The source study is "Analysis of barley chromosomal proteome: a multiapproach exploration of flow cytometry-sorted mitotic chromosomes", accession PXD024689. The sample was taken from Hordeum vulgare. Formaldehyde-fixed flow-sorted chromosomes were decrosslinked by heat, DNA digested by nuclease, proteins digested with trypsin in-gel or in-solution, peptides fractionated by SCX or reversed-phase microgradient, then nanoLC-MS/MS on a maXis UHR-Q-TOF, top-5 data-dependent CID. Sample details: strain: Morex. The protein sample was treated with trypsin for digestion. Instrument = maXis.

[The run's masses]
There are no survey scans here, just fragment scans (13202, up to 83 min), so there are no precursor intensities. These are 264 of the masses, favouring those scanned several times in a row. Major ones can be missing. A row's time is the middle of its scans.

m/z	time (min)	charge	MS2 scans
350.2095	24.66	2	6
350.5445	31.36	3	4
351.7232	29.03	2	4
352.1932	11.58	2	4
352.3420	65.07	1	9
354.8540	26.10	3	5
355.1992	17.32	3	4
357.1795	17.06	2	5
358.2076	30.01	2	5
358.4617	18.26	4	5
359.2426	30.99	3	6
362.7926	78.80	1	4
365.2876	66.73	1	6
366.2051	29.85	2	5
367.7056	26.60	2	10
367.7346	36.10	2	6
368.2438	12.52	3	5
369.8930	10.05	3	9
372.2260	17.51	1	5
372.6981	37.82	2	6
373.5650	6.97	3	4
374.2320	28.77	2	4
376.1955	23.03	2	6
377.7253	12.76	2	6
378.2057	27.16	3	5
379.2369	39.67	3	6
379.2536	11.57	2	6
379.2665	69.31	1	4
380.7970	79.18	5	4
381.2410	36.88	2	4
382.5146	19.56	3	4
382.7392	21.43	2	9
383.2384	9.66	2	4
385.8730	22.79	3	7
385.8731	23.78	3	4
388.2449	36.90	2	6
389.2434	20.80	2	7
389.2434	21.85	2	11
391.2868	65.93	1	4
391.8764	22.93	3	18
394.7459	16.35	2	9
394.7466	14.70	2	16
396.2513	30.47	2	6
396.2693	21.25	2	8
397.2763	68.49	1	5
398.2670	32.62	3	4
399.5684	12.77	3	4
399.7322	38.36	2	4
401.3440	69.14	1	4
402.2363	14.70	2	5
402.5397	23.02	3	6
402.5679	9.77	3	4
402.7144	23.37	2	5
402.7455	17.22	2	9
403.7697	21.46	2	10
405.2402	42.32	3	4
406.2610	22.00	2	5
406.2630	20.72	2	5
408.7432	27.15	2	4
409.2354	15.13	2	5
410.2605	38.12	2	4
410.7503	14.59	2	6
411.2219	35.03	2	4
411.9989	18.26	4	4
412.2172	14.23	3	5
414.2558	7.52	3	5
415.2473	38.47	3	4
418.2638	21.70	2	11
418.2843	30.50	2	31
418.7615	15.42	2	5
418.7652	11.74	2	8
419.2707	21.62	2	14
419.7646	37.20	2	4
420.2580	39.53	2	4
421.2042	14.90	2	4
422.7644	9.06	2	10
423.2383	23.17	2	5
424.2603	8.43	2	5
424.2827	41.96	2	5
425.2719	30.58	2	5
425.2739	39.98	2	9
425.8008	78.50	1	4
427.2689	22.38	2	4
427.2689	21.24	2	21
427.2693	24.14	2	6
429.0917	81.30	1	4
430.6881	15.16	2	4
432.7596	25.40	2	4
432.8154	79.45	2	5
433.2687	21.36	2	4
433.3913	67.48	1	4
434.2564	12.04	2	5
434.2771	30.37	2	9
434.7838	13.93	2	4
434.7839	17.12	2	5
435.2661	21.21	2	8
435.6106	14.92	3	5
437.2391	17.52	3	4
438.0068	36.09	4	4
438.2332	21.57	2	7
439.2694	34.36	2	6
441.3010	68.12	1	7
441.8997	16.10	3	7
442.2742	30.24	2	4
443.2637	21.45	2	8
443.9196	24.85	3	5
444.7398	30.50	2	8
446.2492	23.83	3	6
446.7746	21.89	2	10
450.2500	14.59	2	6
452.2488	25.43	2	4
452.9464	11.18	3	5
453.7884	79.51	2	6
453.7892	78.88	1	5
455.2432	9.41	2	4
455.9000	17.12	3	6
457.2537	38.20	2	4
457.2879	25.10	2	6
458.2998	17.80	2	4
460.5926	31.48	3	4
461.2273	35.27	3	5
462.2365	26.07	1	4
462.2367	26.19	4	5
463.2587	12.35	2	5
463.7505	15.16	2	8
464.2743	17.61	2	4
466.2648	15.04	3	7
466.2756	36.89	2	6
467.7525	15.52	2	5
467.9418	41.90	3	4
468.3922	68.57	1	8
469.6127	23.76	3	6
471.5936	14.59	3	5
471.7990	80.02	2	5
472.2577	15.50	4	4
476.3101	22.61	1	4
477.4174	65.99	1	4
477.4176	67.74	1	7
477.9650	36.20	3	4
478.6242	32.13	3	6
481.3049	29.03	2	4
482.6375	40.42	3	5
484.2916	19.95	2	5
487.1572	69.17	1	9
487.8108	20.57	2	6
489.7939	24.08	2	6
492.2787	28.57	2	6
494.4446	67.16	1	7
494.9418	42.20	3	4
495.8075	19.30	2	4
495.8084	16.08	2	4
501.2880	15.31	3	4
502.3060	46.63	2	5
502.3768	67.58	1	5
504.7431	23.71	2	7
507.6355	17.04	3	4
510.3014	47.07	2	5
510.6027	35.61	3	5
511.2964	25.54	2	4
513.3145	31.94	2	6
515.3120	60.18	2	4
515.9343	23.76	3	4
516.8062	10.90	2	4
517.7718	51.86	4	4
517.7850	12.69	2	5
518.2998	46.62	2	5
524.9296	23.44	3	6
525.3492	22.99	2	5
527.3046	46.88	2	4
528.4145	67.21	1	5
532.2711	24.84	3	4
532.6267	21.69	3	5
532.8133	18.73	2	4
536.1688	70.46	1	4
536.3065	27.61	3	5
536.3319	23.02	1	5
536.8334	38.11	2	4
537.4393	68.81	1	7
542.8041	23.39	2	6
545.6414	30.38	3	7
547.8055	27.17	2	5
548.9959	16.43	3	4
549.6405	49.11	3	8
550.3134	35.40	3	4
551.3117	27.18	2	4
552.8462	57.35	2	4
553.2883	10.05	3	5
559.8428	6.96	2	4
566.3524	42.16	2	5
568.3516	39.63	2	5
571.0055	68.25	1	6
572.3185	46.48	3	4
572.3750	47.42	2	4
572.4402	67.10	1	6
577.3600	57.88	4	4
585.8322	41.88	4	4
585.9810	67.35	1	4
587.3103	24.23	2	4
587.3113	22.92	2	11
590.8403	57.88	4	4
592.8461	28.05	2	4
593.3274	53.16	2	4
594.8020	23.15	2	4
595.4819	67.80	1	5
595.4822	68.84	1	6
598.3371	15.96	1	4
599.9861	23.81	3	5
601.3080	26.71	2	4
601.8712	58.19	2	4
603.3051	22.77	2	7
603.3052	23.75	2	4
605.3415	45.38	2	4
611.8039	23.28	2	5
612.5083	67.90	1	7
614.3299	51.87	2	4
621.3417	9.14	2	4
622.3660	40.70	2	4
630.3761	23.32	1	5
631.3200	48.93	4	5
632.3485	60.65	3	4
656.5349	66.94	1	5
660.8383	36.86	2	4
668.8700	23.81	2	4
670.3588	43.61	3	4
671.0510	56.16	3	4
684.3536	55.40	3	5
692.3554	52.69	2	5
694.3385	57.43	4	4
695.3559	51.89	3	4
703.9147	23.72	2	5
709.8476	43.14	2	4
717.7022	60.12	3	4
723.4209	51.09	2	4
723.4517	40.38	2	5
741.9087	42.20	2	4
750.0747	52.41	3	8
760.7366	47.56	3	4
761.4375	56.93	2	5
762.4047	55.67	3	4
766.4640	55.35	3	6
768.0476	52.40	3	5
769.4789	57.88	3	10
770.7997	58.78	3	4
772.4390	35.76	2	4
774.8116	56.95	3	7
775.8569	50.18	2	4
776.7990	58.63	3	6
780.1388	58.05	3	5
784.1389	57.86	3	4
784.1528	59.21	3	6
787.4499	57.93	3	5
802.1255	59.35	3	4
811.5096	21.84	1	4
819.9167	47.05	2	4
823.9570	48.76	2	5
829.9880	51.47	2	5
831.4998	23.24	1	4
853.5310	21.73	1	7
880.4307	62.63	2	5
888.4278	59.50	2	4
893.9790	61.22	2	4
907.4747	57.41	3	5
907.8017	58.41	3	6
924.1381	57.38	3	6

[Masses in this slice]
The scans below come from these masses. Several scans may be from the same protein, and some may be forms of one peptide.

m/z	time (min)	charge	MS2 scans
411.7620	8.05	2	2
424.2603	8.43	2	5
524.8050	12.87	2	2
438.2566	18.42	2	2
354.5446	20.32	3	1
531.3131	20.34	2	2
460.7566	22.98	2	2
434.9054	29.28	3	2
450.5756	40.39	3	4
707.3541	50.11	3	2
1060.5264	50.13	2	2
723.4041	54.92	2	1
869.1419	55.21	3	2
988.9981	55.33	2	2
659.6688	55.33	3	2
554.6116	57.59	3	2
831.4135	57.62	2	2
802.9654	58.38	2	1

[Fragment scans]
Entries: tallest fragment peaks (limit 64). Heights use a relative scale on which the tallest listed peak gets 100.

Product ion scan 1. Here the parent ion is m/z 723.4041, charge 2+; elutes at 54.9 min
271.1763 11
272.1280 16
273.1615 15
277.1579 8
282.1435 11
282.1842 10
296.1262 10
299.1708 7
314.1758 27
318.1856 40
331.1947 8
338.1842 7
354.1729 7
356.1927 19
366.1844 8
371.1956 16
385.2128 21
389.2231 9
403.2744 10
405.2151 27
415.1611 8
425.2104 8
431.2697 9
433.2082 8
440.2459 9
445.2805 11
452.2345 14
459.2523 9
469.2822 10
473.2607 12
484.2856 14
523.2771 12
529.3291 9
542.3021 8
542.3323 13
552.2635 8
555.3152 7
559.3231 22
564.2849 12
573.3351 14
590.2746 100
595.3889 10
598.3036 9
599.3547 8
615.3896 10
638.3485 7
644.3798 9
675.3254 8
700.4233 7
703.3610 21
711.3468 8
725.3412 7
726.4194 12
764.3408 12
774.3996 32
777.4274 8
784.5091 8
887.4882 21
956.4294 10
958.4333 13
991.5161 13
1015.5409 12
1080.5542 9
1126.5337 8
Fragment ions: y_5 at 590.2746 | y_6 +I at 703.3610 | y_7 +A at 774.3996 | y_8 +L at 887.4882 | y_9 +Q at 1015.5409 | y_11++ +FL at 638.3485 | b_3 +VAF at 318.1856 | b_4 +L at 431.2697 | b_5 +Q at 559.3231 | b_5-NH3 at 542.3021 | b_7-NH3 at 726.4194 | a_4 at 403.2744 | internal AIP at 282.1842 | internal FLQ at 389.2231
Possible peptides:
1) VAFLQLAIPTGC[Carbamidomethyl]R 99%
Protein: Leucine aminopeptidase (LOC123453015, F2E3J2)

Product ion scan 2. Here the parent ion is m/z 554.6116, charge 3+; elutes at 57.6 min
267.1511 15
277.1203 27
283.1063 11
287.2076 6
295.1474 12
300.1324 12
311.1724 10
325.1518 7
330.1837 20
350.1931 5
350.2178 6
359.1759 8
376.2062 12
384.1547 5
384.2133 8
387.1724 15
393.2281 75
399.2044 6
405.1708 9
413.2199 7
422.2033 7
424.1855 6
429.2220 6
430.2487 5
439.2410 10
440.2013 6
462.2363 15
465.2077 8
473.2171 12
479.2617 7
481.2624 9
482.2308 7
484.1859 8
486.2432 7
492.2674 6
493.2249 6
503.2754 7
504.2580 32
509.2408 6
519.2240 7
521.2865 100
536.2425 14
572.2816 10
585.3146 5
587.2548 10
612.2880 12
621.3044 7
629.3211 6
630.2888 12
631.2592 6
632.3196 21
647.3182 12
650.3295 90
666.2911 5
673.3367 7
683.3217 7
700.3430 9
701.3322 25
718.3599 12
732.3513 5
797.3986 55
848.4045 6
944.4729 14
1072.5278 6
Fragment ions: y_3 +FAR at 393.2281 | y_4 +Q at 521.2865 | y_5 +E at 650.3295 | y_6 +F at 797.3986 | y_6++ at 399.2044 | y_7 +F at 944.4729 | y_9 +GA at 1072.5278 | b_4 at 462.2363 | b_6 +QG at 647.3182 | b_7 +A at 718.3599 | y_3-NH3 at 376.2062 | y_4-H2O at 503.2754 | y_4-NH3 at 504.2580 | y_5-H2O at 632.3196 | b_3-H2O at 330.1837 | b_5-H2O at 572.2816 | b_6-NH3 at 630.2888 | b_7-H2O at 700.3430 | b_7-NH3 at 701.3322 | b_8-NH3 at 848.4045 | internal FF-CO at 267.1511 | internal FE at 277.1203 | internal FF at 295.1474 | internal NQG at 300.1324 | internal LNQG at 413.2199
Possible peptides:
1) FSLNQGAFFEQFAR 99%
Protein: Peroxidase (LOC123428513, A0A8I6X9B9)

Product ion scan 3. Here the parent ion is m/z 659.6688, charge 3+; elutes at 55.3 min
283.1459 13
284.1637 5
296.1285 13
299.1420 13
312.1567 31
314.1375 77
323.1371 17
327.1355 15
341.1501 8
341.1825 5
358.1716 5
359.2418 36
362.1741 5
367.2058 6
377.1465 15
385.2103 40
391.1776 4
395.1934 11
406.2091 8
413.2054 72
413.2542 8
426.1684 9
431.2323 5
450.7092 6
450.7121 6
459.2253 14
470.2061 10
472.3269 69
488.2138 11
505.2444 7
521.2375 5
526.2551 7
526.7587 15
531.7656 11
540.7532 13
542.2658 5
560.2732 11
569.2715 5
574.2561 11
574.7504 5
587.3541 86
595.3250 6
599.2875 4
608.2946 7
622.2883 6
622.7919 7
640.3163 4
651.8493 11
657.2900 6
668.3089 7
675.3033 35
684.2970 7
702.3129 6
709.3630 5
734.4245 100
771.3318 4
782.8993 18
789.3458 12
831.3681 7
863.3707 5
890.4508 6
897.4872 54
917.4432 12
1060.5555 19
Fragment ions: y_3 +IAR at 359.2418 | y_4 +L at 472.3269 | y_5 +D at 587.3541 | y_6 +F at 734.4245 | y_7 +Y at 897.4872 | y_8 +Y at 1060.5555 | y_10++ +NK at 651.8493 | y_11++ +D at 709.3630 | y_12++ +F at 782.8993 | b_3 +TPD at 314.1375 | b_4 +V at 413.2054 | b_5 +F at 560.2732 | b_6 +D at 675.3033 | b_7 +N at 789.3458 | b_8 +K at 917.4432 | b_8++ at 459.2253 | b_9++ +Y at 540.7532 | b_10++ +Y at 622.2883 | b_3-H2O at 296.1285 | b_4-H2O at 395.1934 | b_5-H2O at 542.2658 | b_6-H2O at 657.2900 | b_7-H2O at 771.3318 | b_8-NH3++ at 450.7092 | a_4 at 385.2103 | internal YY-CO at 299.1420 | internal PDV at 312.1567 | internal YY at 327.1355 | internal DNK at 358.1716 | internal DVF at 362.1741 | internal FDN at 377.1465 | internal NKY at 406.2091 | internal YFD at 426.1684 | internal FDNK at 505.2444 | internal DNKY at 521.2375 | internal NKYY at 569.2715 | internal PDVFD at 574.2561 | b_10++ isotope at 622.7919
Possible peptides:
1) TPDVFDNKYYFDLIAR 95%
Protein: Peroxidase (LOC123428513, A0A8I6X9B9)

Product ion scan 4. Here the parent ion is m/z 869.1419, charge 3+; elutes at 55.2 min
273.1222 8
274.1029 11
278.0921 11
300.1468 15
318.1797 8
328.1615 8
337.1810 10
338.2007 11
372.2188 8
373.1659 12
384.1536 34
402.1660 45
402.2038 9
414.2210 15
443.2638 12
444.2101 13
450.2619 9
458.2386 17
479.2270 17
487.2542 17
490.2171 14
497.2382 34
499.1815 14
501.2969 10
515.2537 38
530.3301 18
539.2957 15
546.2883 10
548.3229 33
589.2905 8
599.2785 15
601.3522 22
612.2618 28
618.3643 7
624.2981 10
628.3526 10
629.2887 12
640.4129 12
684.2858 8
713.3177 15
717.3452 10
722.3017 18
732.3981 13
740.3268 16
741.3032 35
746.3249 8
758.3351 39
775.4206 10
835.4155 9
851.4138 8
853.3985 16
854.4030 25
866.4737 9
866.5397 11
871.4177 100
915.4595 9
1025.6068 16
Fragment ions: y_4 at 530.3301 | y_9 at 1025.6068 | b_4 at 273.1222 | b_5 +E at 402.1660 | b_6 +L at 515.2537 | b_7 +N at 629.2887 | b_8 +E at 758.3351 | b_9 +I at 871.4177 | b_5-H2O at 384.1536 | b_6-H2O at 497.2382 | b_7-NH3 at 612.2618 | b_8-H2O at 740.3268 | b_8-NH3 at 741.3032 | b_9-H2O at 853.3985 | b_9-NH3 at 854.4030 | a_6 at 487.2542 | internal GSE at 274.1029 | internal SELN at 444.2101
Possible peptides:
1) GAGSELNEIPNQTLRPVALDLIER 90%
Protein: Peroxidase (LOC123428513, A0A8I6X9B9)

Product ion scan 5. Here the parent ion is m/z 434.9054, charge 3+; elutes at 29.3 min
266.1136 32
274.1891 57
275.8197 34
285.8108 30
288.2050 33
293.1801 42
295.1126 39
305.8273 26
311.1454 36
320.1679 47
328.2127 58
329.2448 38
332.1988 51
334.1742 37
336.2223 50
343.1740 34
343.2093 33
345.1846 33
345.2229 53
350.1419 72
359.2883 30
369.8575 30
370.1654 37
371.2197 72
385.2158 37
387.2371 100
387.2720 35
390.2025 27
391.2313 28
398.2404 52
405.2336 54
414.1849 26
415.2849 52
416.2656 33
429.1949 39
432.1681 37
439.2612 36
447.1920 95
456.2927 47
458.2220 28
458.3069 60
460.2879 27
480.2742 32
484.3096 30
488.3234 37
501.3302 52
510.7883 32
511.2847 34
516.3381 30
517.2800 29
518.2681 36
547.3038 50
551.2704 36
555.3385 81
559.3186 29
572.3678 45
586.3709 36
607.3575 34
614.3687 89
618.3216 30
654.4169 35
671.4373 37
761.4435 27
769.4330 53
Fragment ions: y_4 at 501.3302 | y_5 +A at 572.3678 | y_6 +V at 671.4373 | y_6++ at 336.2223 | y_9++ +SFD at 510.7883 | y_10++ +P at 559.3186 | y_3-NH3 at 371.2197 | y_5-NH3 at 555.3385 | y_6-NH3 at 654.4169 | y_7-NH3 at 769.4330 | internal PSFD at 447.1920
Possible peptides:
1) AGGPSFDVALGRR 99%
Protein: Peroxidase (LOC123428513, A0A8I6X9B9)

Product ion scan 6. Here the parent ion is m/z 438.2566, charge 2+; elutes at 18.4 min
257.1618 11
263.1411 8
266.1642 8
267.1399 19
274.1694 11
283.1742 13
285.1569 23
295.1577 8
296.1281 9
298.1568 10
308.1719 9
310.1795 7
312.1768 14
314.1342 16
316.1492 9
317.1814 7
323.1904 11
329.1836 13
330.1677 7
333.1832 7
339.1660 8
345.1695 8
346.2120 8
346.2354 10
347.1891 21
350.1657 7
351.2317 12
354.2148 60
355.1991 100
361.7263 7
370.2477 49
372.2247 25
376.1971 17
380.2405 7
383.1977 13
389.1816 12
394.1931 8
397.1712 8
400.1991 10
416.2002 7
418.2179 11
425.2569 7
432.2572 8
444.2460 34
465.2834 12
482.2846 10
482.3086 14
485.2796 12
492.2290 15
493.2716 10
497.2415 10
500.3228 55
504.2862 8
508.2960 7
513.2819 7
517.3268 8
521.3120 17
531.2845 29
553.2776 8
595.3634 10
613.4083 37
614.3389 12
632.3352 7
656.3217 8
Fragment ions: y_3 +QPK at 372.2247 | y_4 +K at 500.3228 | y_5 +L at 613.4083 | b_4 at 504.2862 | y_3-H2O at 354.2148 | y_3-NH3 at 355.1991 | y_4-H2O at 482.3086 | b_5-H2O at 614.3389 | internal LKQ at 370.2477
Possible peptides:
1) [Formyl]-SFLKQPK 85%
Protein: Predicted protein (F2EEU3)

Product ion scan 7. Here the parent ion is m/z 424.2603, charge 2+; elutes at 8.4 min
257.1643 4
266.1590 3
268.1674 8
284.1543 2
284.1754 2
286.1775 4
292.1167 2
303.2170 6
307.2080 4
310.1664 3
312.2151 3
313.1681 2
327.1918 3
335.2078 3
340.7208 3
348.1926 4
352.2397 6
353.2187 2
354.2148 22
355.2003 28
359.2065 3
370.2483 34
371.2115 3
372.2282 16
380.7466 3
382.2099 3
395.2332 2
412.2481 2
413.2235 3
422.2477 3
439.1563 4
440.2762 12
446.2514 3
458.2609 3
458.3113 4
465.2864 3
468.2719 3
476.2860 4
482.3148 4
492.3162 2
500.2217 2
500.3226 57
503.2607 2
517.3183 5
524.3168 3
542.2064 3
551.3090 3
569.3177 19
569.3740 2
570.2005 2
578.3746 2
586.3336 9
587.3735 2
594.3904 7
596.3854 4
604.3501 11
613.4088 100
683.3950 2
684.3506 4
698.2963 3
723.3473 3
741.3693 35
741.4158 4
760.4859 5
Against scan 6, the neutral mass is about 27.99 Da lighter. Shared peaks include scan 6's y_3, y_4 and y_5. Shifted by that mass: that scan's b_4 to 476.2860.
Fragment ions: y_3 +QPK at 372.2282 | y_4 +K at 500.3226 | y_5 +L at 613.4088 | y_5++ at 307.2080 | y_6 +F at 760.4859 | y_6++ at 380.7466 | b_3 +SFL at 348.1926 | b_4 +K at 476.2860 | b_5 +Q at 604.3501 | y_3-H2O at 354.2148 | y_3-NH3 at 355.2003 | y_4-H2O at 482.3148 | y_5-NH3 at 596.3854 | b_5-H2O at 586.3336 | b_6-H2O at 683.3950 | internal KQ at 257.1643 | internal LKQ at 370.2483 | internal FLKQ at 517.3183
Possible peptides:
1) SFLKQPK 99%
Protein: Predicted protein (F2EEU3)

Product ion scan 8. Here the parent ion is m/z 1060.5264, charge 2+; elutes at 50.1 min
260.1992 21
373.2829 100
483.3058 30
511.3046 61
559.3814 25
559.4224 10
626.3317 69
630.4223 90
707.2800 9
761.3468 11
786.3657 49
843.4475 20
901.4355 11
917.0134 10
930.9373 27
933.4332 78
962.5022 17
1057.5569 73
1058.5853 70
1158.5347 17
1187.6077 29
Fragment ions: y_2 +LK at 260.1992 | y_3 +L at 373.2829 | y_5 +SV at 559.3814 | y_6 +A at 630.4223 | y_9 +GC[Carbamidomethyl]D at 962.5022 | y_11 +PQ at 1187.6077 | b_4 at 511.3046 | b_5 +D at 626.3317 | b_6 +C[Carbamidomethyl] at 786.3657 | b_7 +F at 933.4332 | b_9 +PQ at 1158.5347 | b_16++ at 930.9373
Possible peptides:
1) ILFHDC[Carbamidomethyl]FPQGC[Carbamidomethyl]DASVLLK 99%
Protein: Peroxidase (LOC123428513, A0A8I6X9B9)

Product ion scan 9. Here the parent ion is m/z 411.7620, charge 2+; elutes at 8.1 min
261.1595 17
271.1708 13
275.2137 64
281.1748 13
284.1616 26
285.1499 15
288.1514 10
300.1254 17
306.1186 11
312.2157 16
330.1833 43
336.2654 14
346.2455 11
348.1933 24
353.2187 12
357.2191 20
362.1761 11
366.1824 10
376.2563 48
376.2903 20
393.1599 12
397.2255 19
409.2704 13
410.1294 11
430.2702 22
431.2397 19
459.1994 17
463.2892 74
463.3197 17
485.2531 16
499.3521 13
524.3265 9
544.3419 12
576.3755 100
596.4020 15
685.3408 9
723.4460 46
Fragment ions: y_3 +TKK at 376.2563 | y_4 +S at 463.2892 | y_5 +L at 576.3755 | y_6 +F at 723.4460 | y_6-H2O++ at 353.2187 | internal FLS-H2O at 330.1833 | internal FLS at 348.1933
Possible peptides:
1) VFLSTKK 80%
Protein: Predicted protein (F2EEU3), if the peptide is right

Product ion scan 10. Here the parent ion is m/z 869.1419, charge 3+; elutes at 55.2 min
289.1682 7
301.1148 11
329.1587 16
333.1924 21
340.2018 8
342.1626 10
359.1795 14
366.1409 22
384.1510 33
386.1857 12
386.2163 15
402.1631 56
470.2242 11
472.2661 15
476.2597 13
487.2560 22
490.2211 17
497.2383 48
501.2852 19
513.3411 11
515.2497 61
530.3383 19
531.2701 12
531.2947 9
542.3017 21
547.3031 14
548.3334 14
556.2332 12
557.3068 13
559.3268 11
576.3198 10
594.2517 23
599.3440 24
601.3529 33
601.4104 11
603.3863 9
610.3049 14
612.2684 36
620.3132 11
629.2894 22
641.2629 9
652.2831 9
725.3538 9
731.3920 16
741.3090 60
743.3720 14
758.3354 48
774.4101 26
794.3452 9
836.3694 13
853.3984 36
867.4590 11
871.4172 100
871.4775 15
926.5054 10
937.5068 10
Same precursor as scan 4 and at about the same time. Recurring here: scan 4's b_5, b_6, b_7, b_8, b_9 and y_4.
Fragment ions: y_4 at 530.3383 | b_5 at 402.1631 | b_6 +L at 515.2497 | b_7 +N at 629.2894 | b_8 +E at 758.3354 | b_9 +I at 871.4172 | b_5-H2O at 384.1510 | b_6-H2O at 497.2383 | b_7-NH3 at 612.2684 | b_8-NH3 at 741.3090 | b_9-H2O at 853.3984 | a_6 at 487.2560
Possible peptides:
1) GAGSELNEIPNQTLRPVALDLIER 90%
Protein: Peroxidase (LOC123428513, A0A8I6X9B9)

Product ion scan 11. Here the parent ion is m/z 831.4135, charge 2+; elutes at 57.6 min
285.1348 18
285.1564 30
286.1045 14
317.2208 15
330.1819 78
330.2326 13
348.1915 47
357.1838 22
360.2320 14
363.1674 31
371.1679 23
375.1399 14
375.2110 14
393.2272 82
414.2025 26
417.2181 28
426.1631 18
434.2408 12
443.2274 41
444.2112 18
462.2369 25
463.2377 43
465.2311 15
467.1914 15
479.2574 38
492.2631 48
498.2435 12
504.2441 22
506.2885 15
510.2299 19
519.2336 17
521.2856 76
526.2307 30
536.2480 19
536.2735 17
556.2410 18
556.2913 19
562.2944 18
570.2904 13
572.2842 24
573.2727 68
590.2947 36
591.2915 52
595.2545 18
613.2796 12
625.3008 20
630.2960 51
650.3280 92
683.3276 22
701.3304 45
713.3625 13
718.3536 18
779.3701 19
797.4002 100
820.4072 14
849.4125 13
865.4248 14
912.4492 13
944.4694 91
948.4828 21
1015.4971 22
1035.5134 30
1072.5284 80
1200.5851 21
Same neutral mass as scan 2, in a different charge state and at about the same time. Shared peaks include scan 2's b_4, b_7, y_3, y_4, y_5, y_6, y_7 and y_9.
Fragment ions: y_3 +FAR at 393.2272 | y_4 +Q at 521.2856 | y_5 +E at 650.3280 | y_6 +F at 797.4002 | y_7 +F at 944.4694 | y_8 +A at 1015.4971 | y_9 +G at 1072.5284 | y_10 +Q at 1200.5851 | b_3 +FSL at 348.1915 | b_4 +N at 462.2369 | b_5 +Q at 590.2947 | b_7 +GA at 718.3536 | b_8 +F at 865.4248 | b_3-H2O at 330.1819 | b_5-H2O at 572.2842 | b_5-NH3 at 573.2727 | b_6-NH3 at 630.2960 | b_7-NH3 at 701.3304 | a_4 at 434.2408 | internal NQGA at 371.1679 | internal SLNQ at 443.2274
Possible peptides:
1) FSLNQGAFFEQFAR 99%
Protein: Peroxidase (LOC123428513, A0A8I6X9B9)

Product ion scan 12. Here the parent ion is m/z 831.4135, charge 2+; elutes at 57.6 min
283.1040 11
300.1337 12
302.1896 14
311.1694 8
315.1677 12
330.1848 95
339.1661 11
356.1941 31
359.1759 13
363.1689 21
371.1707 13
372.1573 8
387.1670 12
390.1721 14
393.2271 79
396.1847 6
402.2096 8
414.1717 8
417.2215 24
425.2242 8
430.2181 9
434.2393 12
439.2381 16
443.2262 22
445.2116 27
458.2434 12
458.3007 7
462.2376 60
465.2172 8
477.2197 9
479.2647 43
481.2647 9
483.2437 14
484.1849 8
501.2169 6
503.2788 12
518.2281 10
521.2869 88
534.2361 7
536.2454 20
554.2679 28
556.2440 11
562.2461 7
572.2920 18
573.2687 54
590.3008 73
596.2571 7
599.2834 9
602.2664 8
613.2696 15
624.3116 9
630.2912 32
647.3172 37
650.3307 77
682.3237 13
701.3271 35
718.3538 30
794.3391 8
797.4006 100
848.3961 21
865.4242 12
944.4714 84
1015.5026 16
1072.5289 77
The same precursor as scan 11 and at about the same time. The peaks in common include that scan's b_8, y_3, y_4, y_5, y_6, y_7, y_8 and y_9.
Fragment ions: y_3 +FAR at 393.2271 | y_4 +Q at 521.2869 | y_5 +E at 650.3307 | y_6 +F at 797.4006 | y_7 +F at 944.4714 | y_8 +A at 1015.5026 | y_9 +G at 1072.5289 | b_4 at 462.2376 | b_5 +Q at 590.3008 | b_6 +G at 647.3172 | b_7 +A at 718.3538 | b_8 +F at 865.4242 | y_4-H2O at 503.2788 | b_3-H2O at 330.1848 | b_4-NH3 at 445.2116 | b_5-H2O at 572.2920 | b_5-NH3 at 573.2687 | b_6-NH3 at 630.2912 | b_7-NH3 at 701.3271 | b_8-NH3 at 848.3961 | a_4 at 434.2393 | internal NQG at 300.1337 | internal SLN at 315.1677 | internal LNQ at 356.1941 | internal NQGA at 371.1707 | internal SLNQ at 443.2262
Possible peptides:
1) FSLNQGAFFEQFAR 99%
Protein: Peroxidase (LOC123428513, A0A8I6X9B9)

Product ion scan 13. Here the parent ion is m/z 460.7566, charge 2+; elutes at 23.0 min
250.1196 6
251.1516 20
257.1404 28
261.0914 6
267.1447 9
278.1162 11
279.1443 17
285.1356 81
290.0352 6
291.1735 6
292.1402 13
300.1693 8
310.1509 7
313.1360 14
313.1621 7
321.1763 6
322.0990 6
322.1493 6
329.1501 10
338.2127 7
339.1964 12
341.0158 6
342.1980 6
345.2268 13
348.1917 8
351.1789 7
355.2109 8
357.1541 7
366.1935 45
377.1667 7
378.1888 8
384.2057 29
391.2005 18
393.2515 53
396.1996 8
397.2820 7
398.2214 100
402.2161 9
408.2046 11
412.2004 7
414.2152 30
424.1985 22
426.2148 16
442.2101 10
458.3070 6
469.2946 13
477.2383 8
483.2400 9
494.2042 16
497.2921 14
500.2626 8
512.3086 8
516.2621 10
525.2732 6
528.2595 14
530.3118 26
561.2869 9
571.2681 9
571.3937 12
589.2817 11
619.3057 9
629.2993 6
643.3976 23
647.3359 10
Fragment ions: y_3 +FVK at 393.2515 | y_4 +H at 530.3118 | y_5 +L at 643.3976 | b_2 +NY at 278.1162 | b_3 +L at 391.2005 | b_4 +H at 528.2595 | b_2-NH3 at 261.0914 | a_2 at 250.1196 | a_4 at 500.2626
Possible peptides:
1) NYLHFVK 80%
Protein: Predicted protein (F2EEU3), if the peptide is right

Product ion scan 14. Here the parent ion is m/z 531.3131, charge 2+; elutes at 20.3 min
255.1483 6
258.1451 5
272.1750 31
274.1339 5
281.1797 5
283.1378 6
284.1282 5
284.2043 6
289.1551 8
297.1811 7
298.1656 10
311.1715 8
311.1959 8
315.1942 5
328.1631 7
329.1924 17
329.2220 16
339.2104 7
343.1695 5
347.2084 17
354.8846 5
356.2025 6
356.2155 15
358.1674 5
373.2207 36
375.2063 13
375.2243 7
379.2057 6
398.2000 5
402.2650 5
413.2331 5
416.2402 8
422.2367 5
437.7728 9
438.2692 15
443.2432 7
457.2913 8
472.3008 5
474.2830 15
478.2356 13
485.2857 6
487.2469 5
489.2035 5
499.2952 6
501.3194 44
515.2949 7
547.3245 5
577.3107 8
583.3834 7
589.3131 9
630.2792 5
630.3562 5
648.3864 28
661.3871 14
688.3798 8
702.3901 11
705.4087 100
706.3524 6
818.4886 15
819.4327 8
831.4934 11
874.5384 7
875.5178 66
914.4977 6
Fragment ions: y_2 +PR at 272.1750 | y_3 +T at 373.2207 | y_4 +K at 501.3194 | y_5 +F at 648.3864 | y_6 +G at 705.4087 | y_7 +L at 818.4886 | y_8 +G at 875.5178 | y_8++ at 438.2692 | y_2-NH3 at 255.1483 | y_6-NH3 at 688.3798 | b_4-H2O at 339.2104 | internal GLGF at 375.2063
Possible peptides:
1) SVGLGFKTPR 99%
Protein: Predicted protein (F2EEU3)

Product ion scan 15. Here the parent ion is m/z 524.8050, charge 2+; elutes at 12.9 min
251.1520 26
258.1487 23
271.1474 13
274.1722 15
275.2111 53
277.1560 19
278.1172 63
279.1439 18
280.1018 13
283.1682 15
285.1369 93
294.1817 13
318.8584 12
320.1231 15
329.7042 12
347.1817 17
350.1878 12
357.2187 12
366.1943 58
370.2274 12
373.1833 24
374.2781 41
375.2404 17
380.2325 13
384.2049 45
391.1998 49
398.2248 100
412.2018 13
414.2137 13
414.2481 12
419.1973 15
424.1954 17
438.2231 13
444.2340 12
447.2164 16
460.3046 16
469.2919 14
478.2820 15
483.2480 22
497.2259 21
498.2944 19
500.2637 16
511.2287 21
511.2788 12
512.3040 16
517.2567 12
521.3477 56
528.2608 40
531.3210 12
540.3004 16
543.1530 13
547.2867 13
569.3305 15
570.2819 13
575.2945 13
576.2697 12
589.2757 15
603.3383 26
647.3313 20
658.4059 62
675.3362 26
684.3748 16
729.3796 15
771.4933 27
Fragment ions: y_2 +KK at 275.2111 | y_3 +V at 374.2781 | y_4 +F at 521.3477 | y_5 +H at 658.4059 | y_5++ at 329.7042 | y_6 +L at 771.4933 | b_2 +NY at 278.1172 | b_3 +L at 391.1998 | b_4 +H at 528.2608 | b_5 +F at 675.3362 | b_3-H2O at 373.1833 | b_4-NH3 at 511.2287 | a_4 at 500.2637 | a_5 at 647.3313 | internal FVK at 375.2404 | internal HFV at 384.2049 | internal YLH at 414.2137 | internal HFVK at 512.3040
Possible peptides:
1) NYLHFVKK 98%
Protein: Predicted protein (F2EEU3)

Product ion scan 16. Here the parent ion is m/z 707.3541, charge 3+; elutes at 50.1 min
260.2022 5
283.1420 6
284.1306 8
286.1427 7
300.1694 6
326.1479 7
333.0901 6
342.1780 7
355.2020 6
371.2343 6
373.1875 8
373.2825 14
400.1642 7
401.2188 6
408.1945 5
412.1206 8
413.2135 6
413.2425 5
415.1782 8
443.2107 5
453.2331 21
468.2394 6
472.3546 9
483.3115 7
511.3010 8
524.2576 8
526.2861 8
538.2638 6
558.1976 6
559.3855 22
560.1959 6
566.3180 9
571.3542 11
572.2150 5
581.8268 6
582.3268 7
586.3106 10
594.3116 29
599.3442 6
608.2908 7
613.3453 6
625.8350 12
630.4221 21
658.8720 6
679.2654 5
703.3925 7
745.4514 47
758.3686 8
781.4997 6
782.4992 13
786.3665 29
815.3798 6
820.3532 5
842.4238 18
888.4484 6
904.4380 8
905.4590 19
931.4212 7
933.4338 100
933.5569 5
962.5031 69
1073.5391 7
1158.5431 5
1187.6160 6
Same neutral mass as scan 8, in a different charge state and at about the same time. Recurring here: scan 8's b_7, b_9, y_2, y_3, y_5, y_6, y_9 and y_11.
Fragment ions: y_2 +LK at 260.2022 | y_3 +L at 373.2825 | y_4 +V at 472.3546 | y_5 +S at 559.3855 | y_6 +A at 630.4221 | y_7 +D at 745.4514 | y_9 +GC[Carbamidomethyl] at 962.5031 | y_11 +PQ at 1187.6160 | y_11++ at 594.3116 | b_4 at 511.3010 | b_6 +DC[Carbamidomethyl] at 786.3665 | b_7 +F at 933.4338 | b_9 +PQ at 1158.5431 | b_10++ +G at 608.2908 | y_8-NH3 at 888.4484 | y_10-NH3 at 1073.5391 | a_4 at 483.3115 | a_6 at 758.3686 | internal PQG at 283.1420 | internal GC[Carbamidomethyl]D at 333.0901 | internal FPQ at 373.1875 | internal FHD at 400.1642 | internal PQGC[Carbamidomethyl]D at 558.1976 | internal FHDC[Carbamidomethyl] at 560.1959
Possible peptides:
1) ILFHDC[Carbamidomethyl]FPQGC[Carbamidomethyl]DASVLLK 99%
Protein: Peroxidase (LOC123428513, A0A8I6X9B9)

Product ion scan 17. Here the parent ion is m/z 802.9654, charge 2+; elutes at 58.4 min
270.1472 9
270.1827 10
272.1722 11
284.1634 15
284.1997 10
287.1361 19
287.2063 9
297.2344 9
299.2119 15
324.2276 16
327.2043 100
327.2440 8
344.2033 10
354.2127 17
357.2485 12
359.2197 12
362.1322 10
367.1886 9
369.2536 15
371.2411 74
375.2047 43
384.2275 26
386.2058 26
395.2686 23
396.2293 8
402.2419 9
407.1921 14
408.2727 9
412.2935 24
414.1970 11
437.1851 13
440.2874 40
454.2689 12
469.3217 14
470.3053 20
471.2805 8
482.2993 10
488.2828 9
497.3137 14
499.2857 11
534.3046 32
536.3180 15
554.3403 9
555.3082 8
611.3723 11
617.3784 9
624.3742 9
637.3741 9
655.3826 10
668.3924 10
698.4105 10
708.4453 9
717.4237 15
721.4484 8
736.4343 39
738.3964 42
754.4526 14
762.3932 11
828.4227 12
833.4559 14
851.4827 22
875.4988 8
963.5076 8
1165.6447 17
Fragment ions: y_3 +PVR at 371.2411 | y_4 +Y at 534.3046 | y_6 +GF at 738.3964 | y_7 +L at 851.4827 | y_11 at 1165.6447 | b_4 at 327.2043 | b_5 +L at 440.2874 | b_6 +G at 497.3137 | b_7 +G at 554.3403 | b_8 +T at 655.3826 | b_9 +V at 754.4526 | y_3-NH3 at 354.2127 | b_7-H2O at 536.3180 | b_8-H2O at 637.3741 | b_9-H2O at 736.4343 | a_4 at 299.2119 | a_5 at 412.2935 | internal VLG at 270.1827 | internal ALAL at 369.2536
Possible peptides:
1) AALALGGTVLGFYPVR 99%
Protein: Predicted protein (LOC123407427, F2D2L4)

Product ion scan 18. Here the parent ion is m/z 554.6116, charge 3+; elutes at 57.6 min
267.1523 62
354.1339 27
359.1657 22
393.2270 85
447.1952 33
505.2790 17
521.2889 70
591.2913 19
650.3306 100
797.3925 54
Same precursor as scan 2 and at about the same time. Recurring here: scan 2's y_3, y_4, y_5 and y_6.
Fragment ions: y_3 +FAR at 393.2270 | y_4 +Q at 521.2889 | y_5 +E at 650.3306 | y_6 +F at 797.3925
Possible peptides:
1) FSLNQGAFFEQFAR 90%
Protein: Peroxidase (LOC123428513, A0A8I6X9B9)

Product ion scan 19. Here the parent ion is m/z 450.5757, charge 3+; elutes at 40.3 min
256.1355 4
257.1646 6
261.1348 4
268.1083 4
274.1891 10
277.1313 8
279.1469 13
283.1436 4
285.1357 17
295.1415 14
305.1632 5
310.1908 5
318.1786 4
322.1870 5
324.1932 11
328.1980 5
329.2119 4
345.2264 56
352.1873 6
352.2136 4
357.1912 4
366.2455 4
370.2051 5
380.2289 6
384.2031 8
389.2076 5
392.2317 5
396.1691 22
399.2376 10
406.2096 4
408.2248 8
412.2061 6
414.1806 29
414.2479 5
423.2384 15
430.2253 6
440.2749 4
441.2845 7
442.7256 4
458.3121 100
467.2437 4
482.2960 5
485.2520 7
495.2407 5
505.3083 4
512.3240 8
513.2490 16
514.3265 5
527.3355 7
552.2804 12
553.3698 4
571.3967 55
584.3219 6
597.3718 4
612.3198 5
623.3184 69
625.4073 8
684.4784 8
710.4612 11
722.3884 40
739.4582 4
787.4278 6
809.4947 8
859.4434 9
Fragment ions: y_2 +FR at 322.1870 | y_3 +T at 423.2384 | y_4 +E at 552.2804 | y_5 +A at 623.3184 | y_6 +V at 722.3884 | y_7 +H at 859.4434 | y_7++ at 430.2253 | y_2-NH3 at 305.1632 | y_3-NH3 at 406.2096 | y_8-NH3++ at 495.2407 | b_3-H2O at 324.1932 | internal FHV at 384.2031 | internal EFH-H2O at 396.1691 | internal EFH at 414.1806 | internal VEFH at 513.2490
Possible peptides:
1) IVEFHVAETFR as its M+2 isotope 90%
Protein: Peroxidase (LOC123428513, A0A8I6X9B9)

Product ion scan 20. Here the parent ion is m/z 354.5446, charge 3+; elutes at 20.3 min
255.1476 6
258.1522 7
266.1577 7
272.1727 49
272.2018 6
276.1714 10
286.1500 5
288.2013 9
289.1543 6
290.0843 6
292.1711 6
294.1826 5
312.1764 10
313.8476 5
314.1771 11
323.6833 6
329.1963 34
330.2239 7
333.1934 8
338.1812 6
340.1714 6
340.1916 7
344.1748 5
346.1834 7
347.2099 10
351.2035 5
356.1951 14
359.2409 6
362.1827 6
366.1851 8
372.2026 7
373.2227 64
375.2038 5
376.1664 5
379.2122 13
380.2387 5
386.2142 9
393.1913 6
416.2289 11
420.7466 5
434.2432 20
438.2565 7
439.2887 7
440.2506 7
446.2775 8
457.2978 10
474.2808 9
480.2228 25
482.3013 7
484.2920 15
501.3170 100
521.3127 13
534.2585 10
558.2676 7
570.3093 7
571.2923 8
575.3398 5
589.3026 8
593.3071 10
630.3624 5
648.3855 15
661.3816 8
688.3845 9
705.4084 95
The same neutral mass as scan 14, in a different charge state and at about the same time. Shared peaks include that scan's y_2, y_3, y_4, y_5 and y_6.
Fragment ions: y_2 +PR at 272.1727 | y_3 +T at 373.2227 | y_4 +K at 501.3170 | y_5 +F at 648.3855 | y_6 +G at 705.4084 | y_8++ +GL at 438.2565 | y_2-NH3 at 255.1476 | y_3-NH3 at 356.1951 | y_4-NH3 at 484.2920 | y_6-NH3 at 688.3845 | internal FK at 276.1714 | internal GFK at 333.1934 | internal GLGF at 375.2038 | internal GFKT at 434.2432 | internal LGFK at 446.2775
Possible peptides:
1) SVGLGFKTPR 99%
Protein: Predicted protein (F2EEU3)

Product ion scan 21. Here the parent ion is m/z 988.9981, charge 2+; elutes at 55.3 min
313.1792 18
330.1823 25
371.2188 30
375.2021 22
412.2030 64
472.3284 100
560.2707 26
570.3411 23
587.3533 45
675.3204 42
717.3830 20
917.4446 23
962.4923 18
Same neutral mass as scan 3, in a different charge state and at about the same time. The peaks in common include scan 3's b_5, b_8, y_4 and y_5.
Fragment ions: y_4 at 472.3284 | y_5 +D at 587.3533 | b_5 at 560.2707 | b_8 +DNK at 917.4446 | y_6-NH3 at 717.3830
Possible peptides:
1) TPDVFDNKYYFDLIAR 90%
Protein: Peroxidase (LOC123428513, A0A8I6X9B9)

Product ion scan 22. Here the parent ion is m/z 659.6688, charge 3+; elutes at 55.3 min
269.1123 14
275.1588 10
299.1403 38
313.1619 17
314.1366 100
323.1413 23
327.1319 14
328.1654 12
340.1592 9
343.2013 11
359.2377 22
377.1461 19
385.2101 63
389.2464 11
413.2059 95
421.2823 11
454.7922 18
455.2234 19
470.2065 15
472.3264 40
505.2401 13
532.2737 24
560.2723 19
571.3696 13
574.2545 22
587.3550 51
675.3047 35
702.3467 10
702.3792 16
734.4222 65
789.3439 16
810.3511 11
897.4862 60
Same precursor as scan 3 and at about the same time. The peaks in common include scan 3's b_5, b_6, b_7, y_3, y_4, y_5, y_6 and y_7.
Fragment ions: y_3 +IAR at 359.2377 | y_4 +L at 472.3264 | y_5 +D at 587.3550 | y_6 +F at 734.4222 | y_7 +Y at 897.4862 | b_3 +TPD at 314.1366 | b_4 +V at 413.2059 | b_5 +F at 560.2723 | b_6 +D at 675.3047 | b_7 +N at 789.3439 | a_4 at 385.2101 | internal FDN at 377.1461 | internal FDNK at 505.2401 | internal PDVFD at 574.2545
Possible peptides:
1) TPDVFDNKYYFDLIAR 98%
Protein: Peroxidase (LOC123428513, A0A8I6X9B9)

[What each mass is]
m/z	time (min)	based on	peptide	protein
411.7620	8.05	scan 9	VFLSTKK (uncertain)	Predicted protein (F2EEU3), if the peptide is right
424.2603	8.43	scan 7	SFLKQPK	Predicted protein (F2EEU3)
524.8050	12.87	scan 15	NYLHFVKK	Predicted protein (F2EEU3)
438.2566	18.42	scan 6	[Formyl]-SFLKQPK	Predicted protein (F2EEU3)
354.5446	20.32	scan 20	SVGLGFKTPR	Predicted protein (F2EEU3)
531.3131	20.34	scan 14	SVGLGFKTPR	Predicted protein (F2EEU3)
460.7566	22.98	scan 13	NYLHFVK (uncertain)	Predicted protein (F2EEU3), if the peptide is right
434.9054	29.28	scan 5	AGGPSFDVALGRR	Peroxidase (A0A8I6X9B9)
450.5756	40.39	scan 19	IVEFHVAETFR as its M+2 isotope	Peroxidase (A0A8I6X9B9)
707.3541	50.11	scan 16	ILFHDC[Carbamidomethyl]FPQGC[Carbamidomethyl]DASVLLK	Peroxidase (A0A8I6X9B9)
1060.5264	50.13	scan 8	ILFHDC[Carbamidomethyl]FPQGC[Carbamidomethyl]DASVLLK	Peroxidase (A0A8I6X9B9)
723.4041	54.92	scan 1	VAFLQLAIPTGC[Carbamidomethyl]R	Leucine aminopeptidase (F2E3J2)
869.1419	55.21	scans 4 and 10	GAGSELNEIPNQTLRPVALDLIER	Peroxidase (A0A8I6X9B9)
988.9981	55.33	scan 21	TPDVFDNKYYFDLIAR	Peroxidase (A0A8I6X9B9)
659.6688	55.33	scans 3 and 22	TPDVFDNKYYFDLIAR	Peroxidase (A0A8I6X9B9)
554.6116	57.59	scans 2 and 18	FSLNQGAFFEQFAR	Peroxidase (A0A8I6X9B9)
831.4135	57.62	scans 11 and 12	FSLNQGAFFEQFAR	Peroxidase (A0A8I6X9B9)
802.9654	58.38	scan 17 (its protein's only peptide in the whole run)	AALALGGTVLGFYPVR	Predicted protein (F2D2L4) (rests on one peptide)

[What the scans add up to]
- Scans 2, 3, 4, 5, 8, 10, 11, 12, 16, 18, 19, 21 and 22: 6 peptides of Peroxidase (LOC123428513, A0A8I6X9B9). These scans cover residues 41-51, 63-104, 134-146, 244-259 and 282-295 of its 341 residues.
- Scans 6, 7, 14, 15 and 20: 3 peptides of Predicted protein (F2EEU3). These scans cover residues 8-14, 38-47 and 90-97 of its 159 residues. Scans 9 and 13 may belong here too.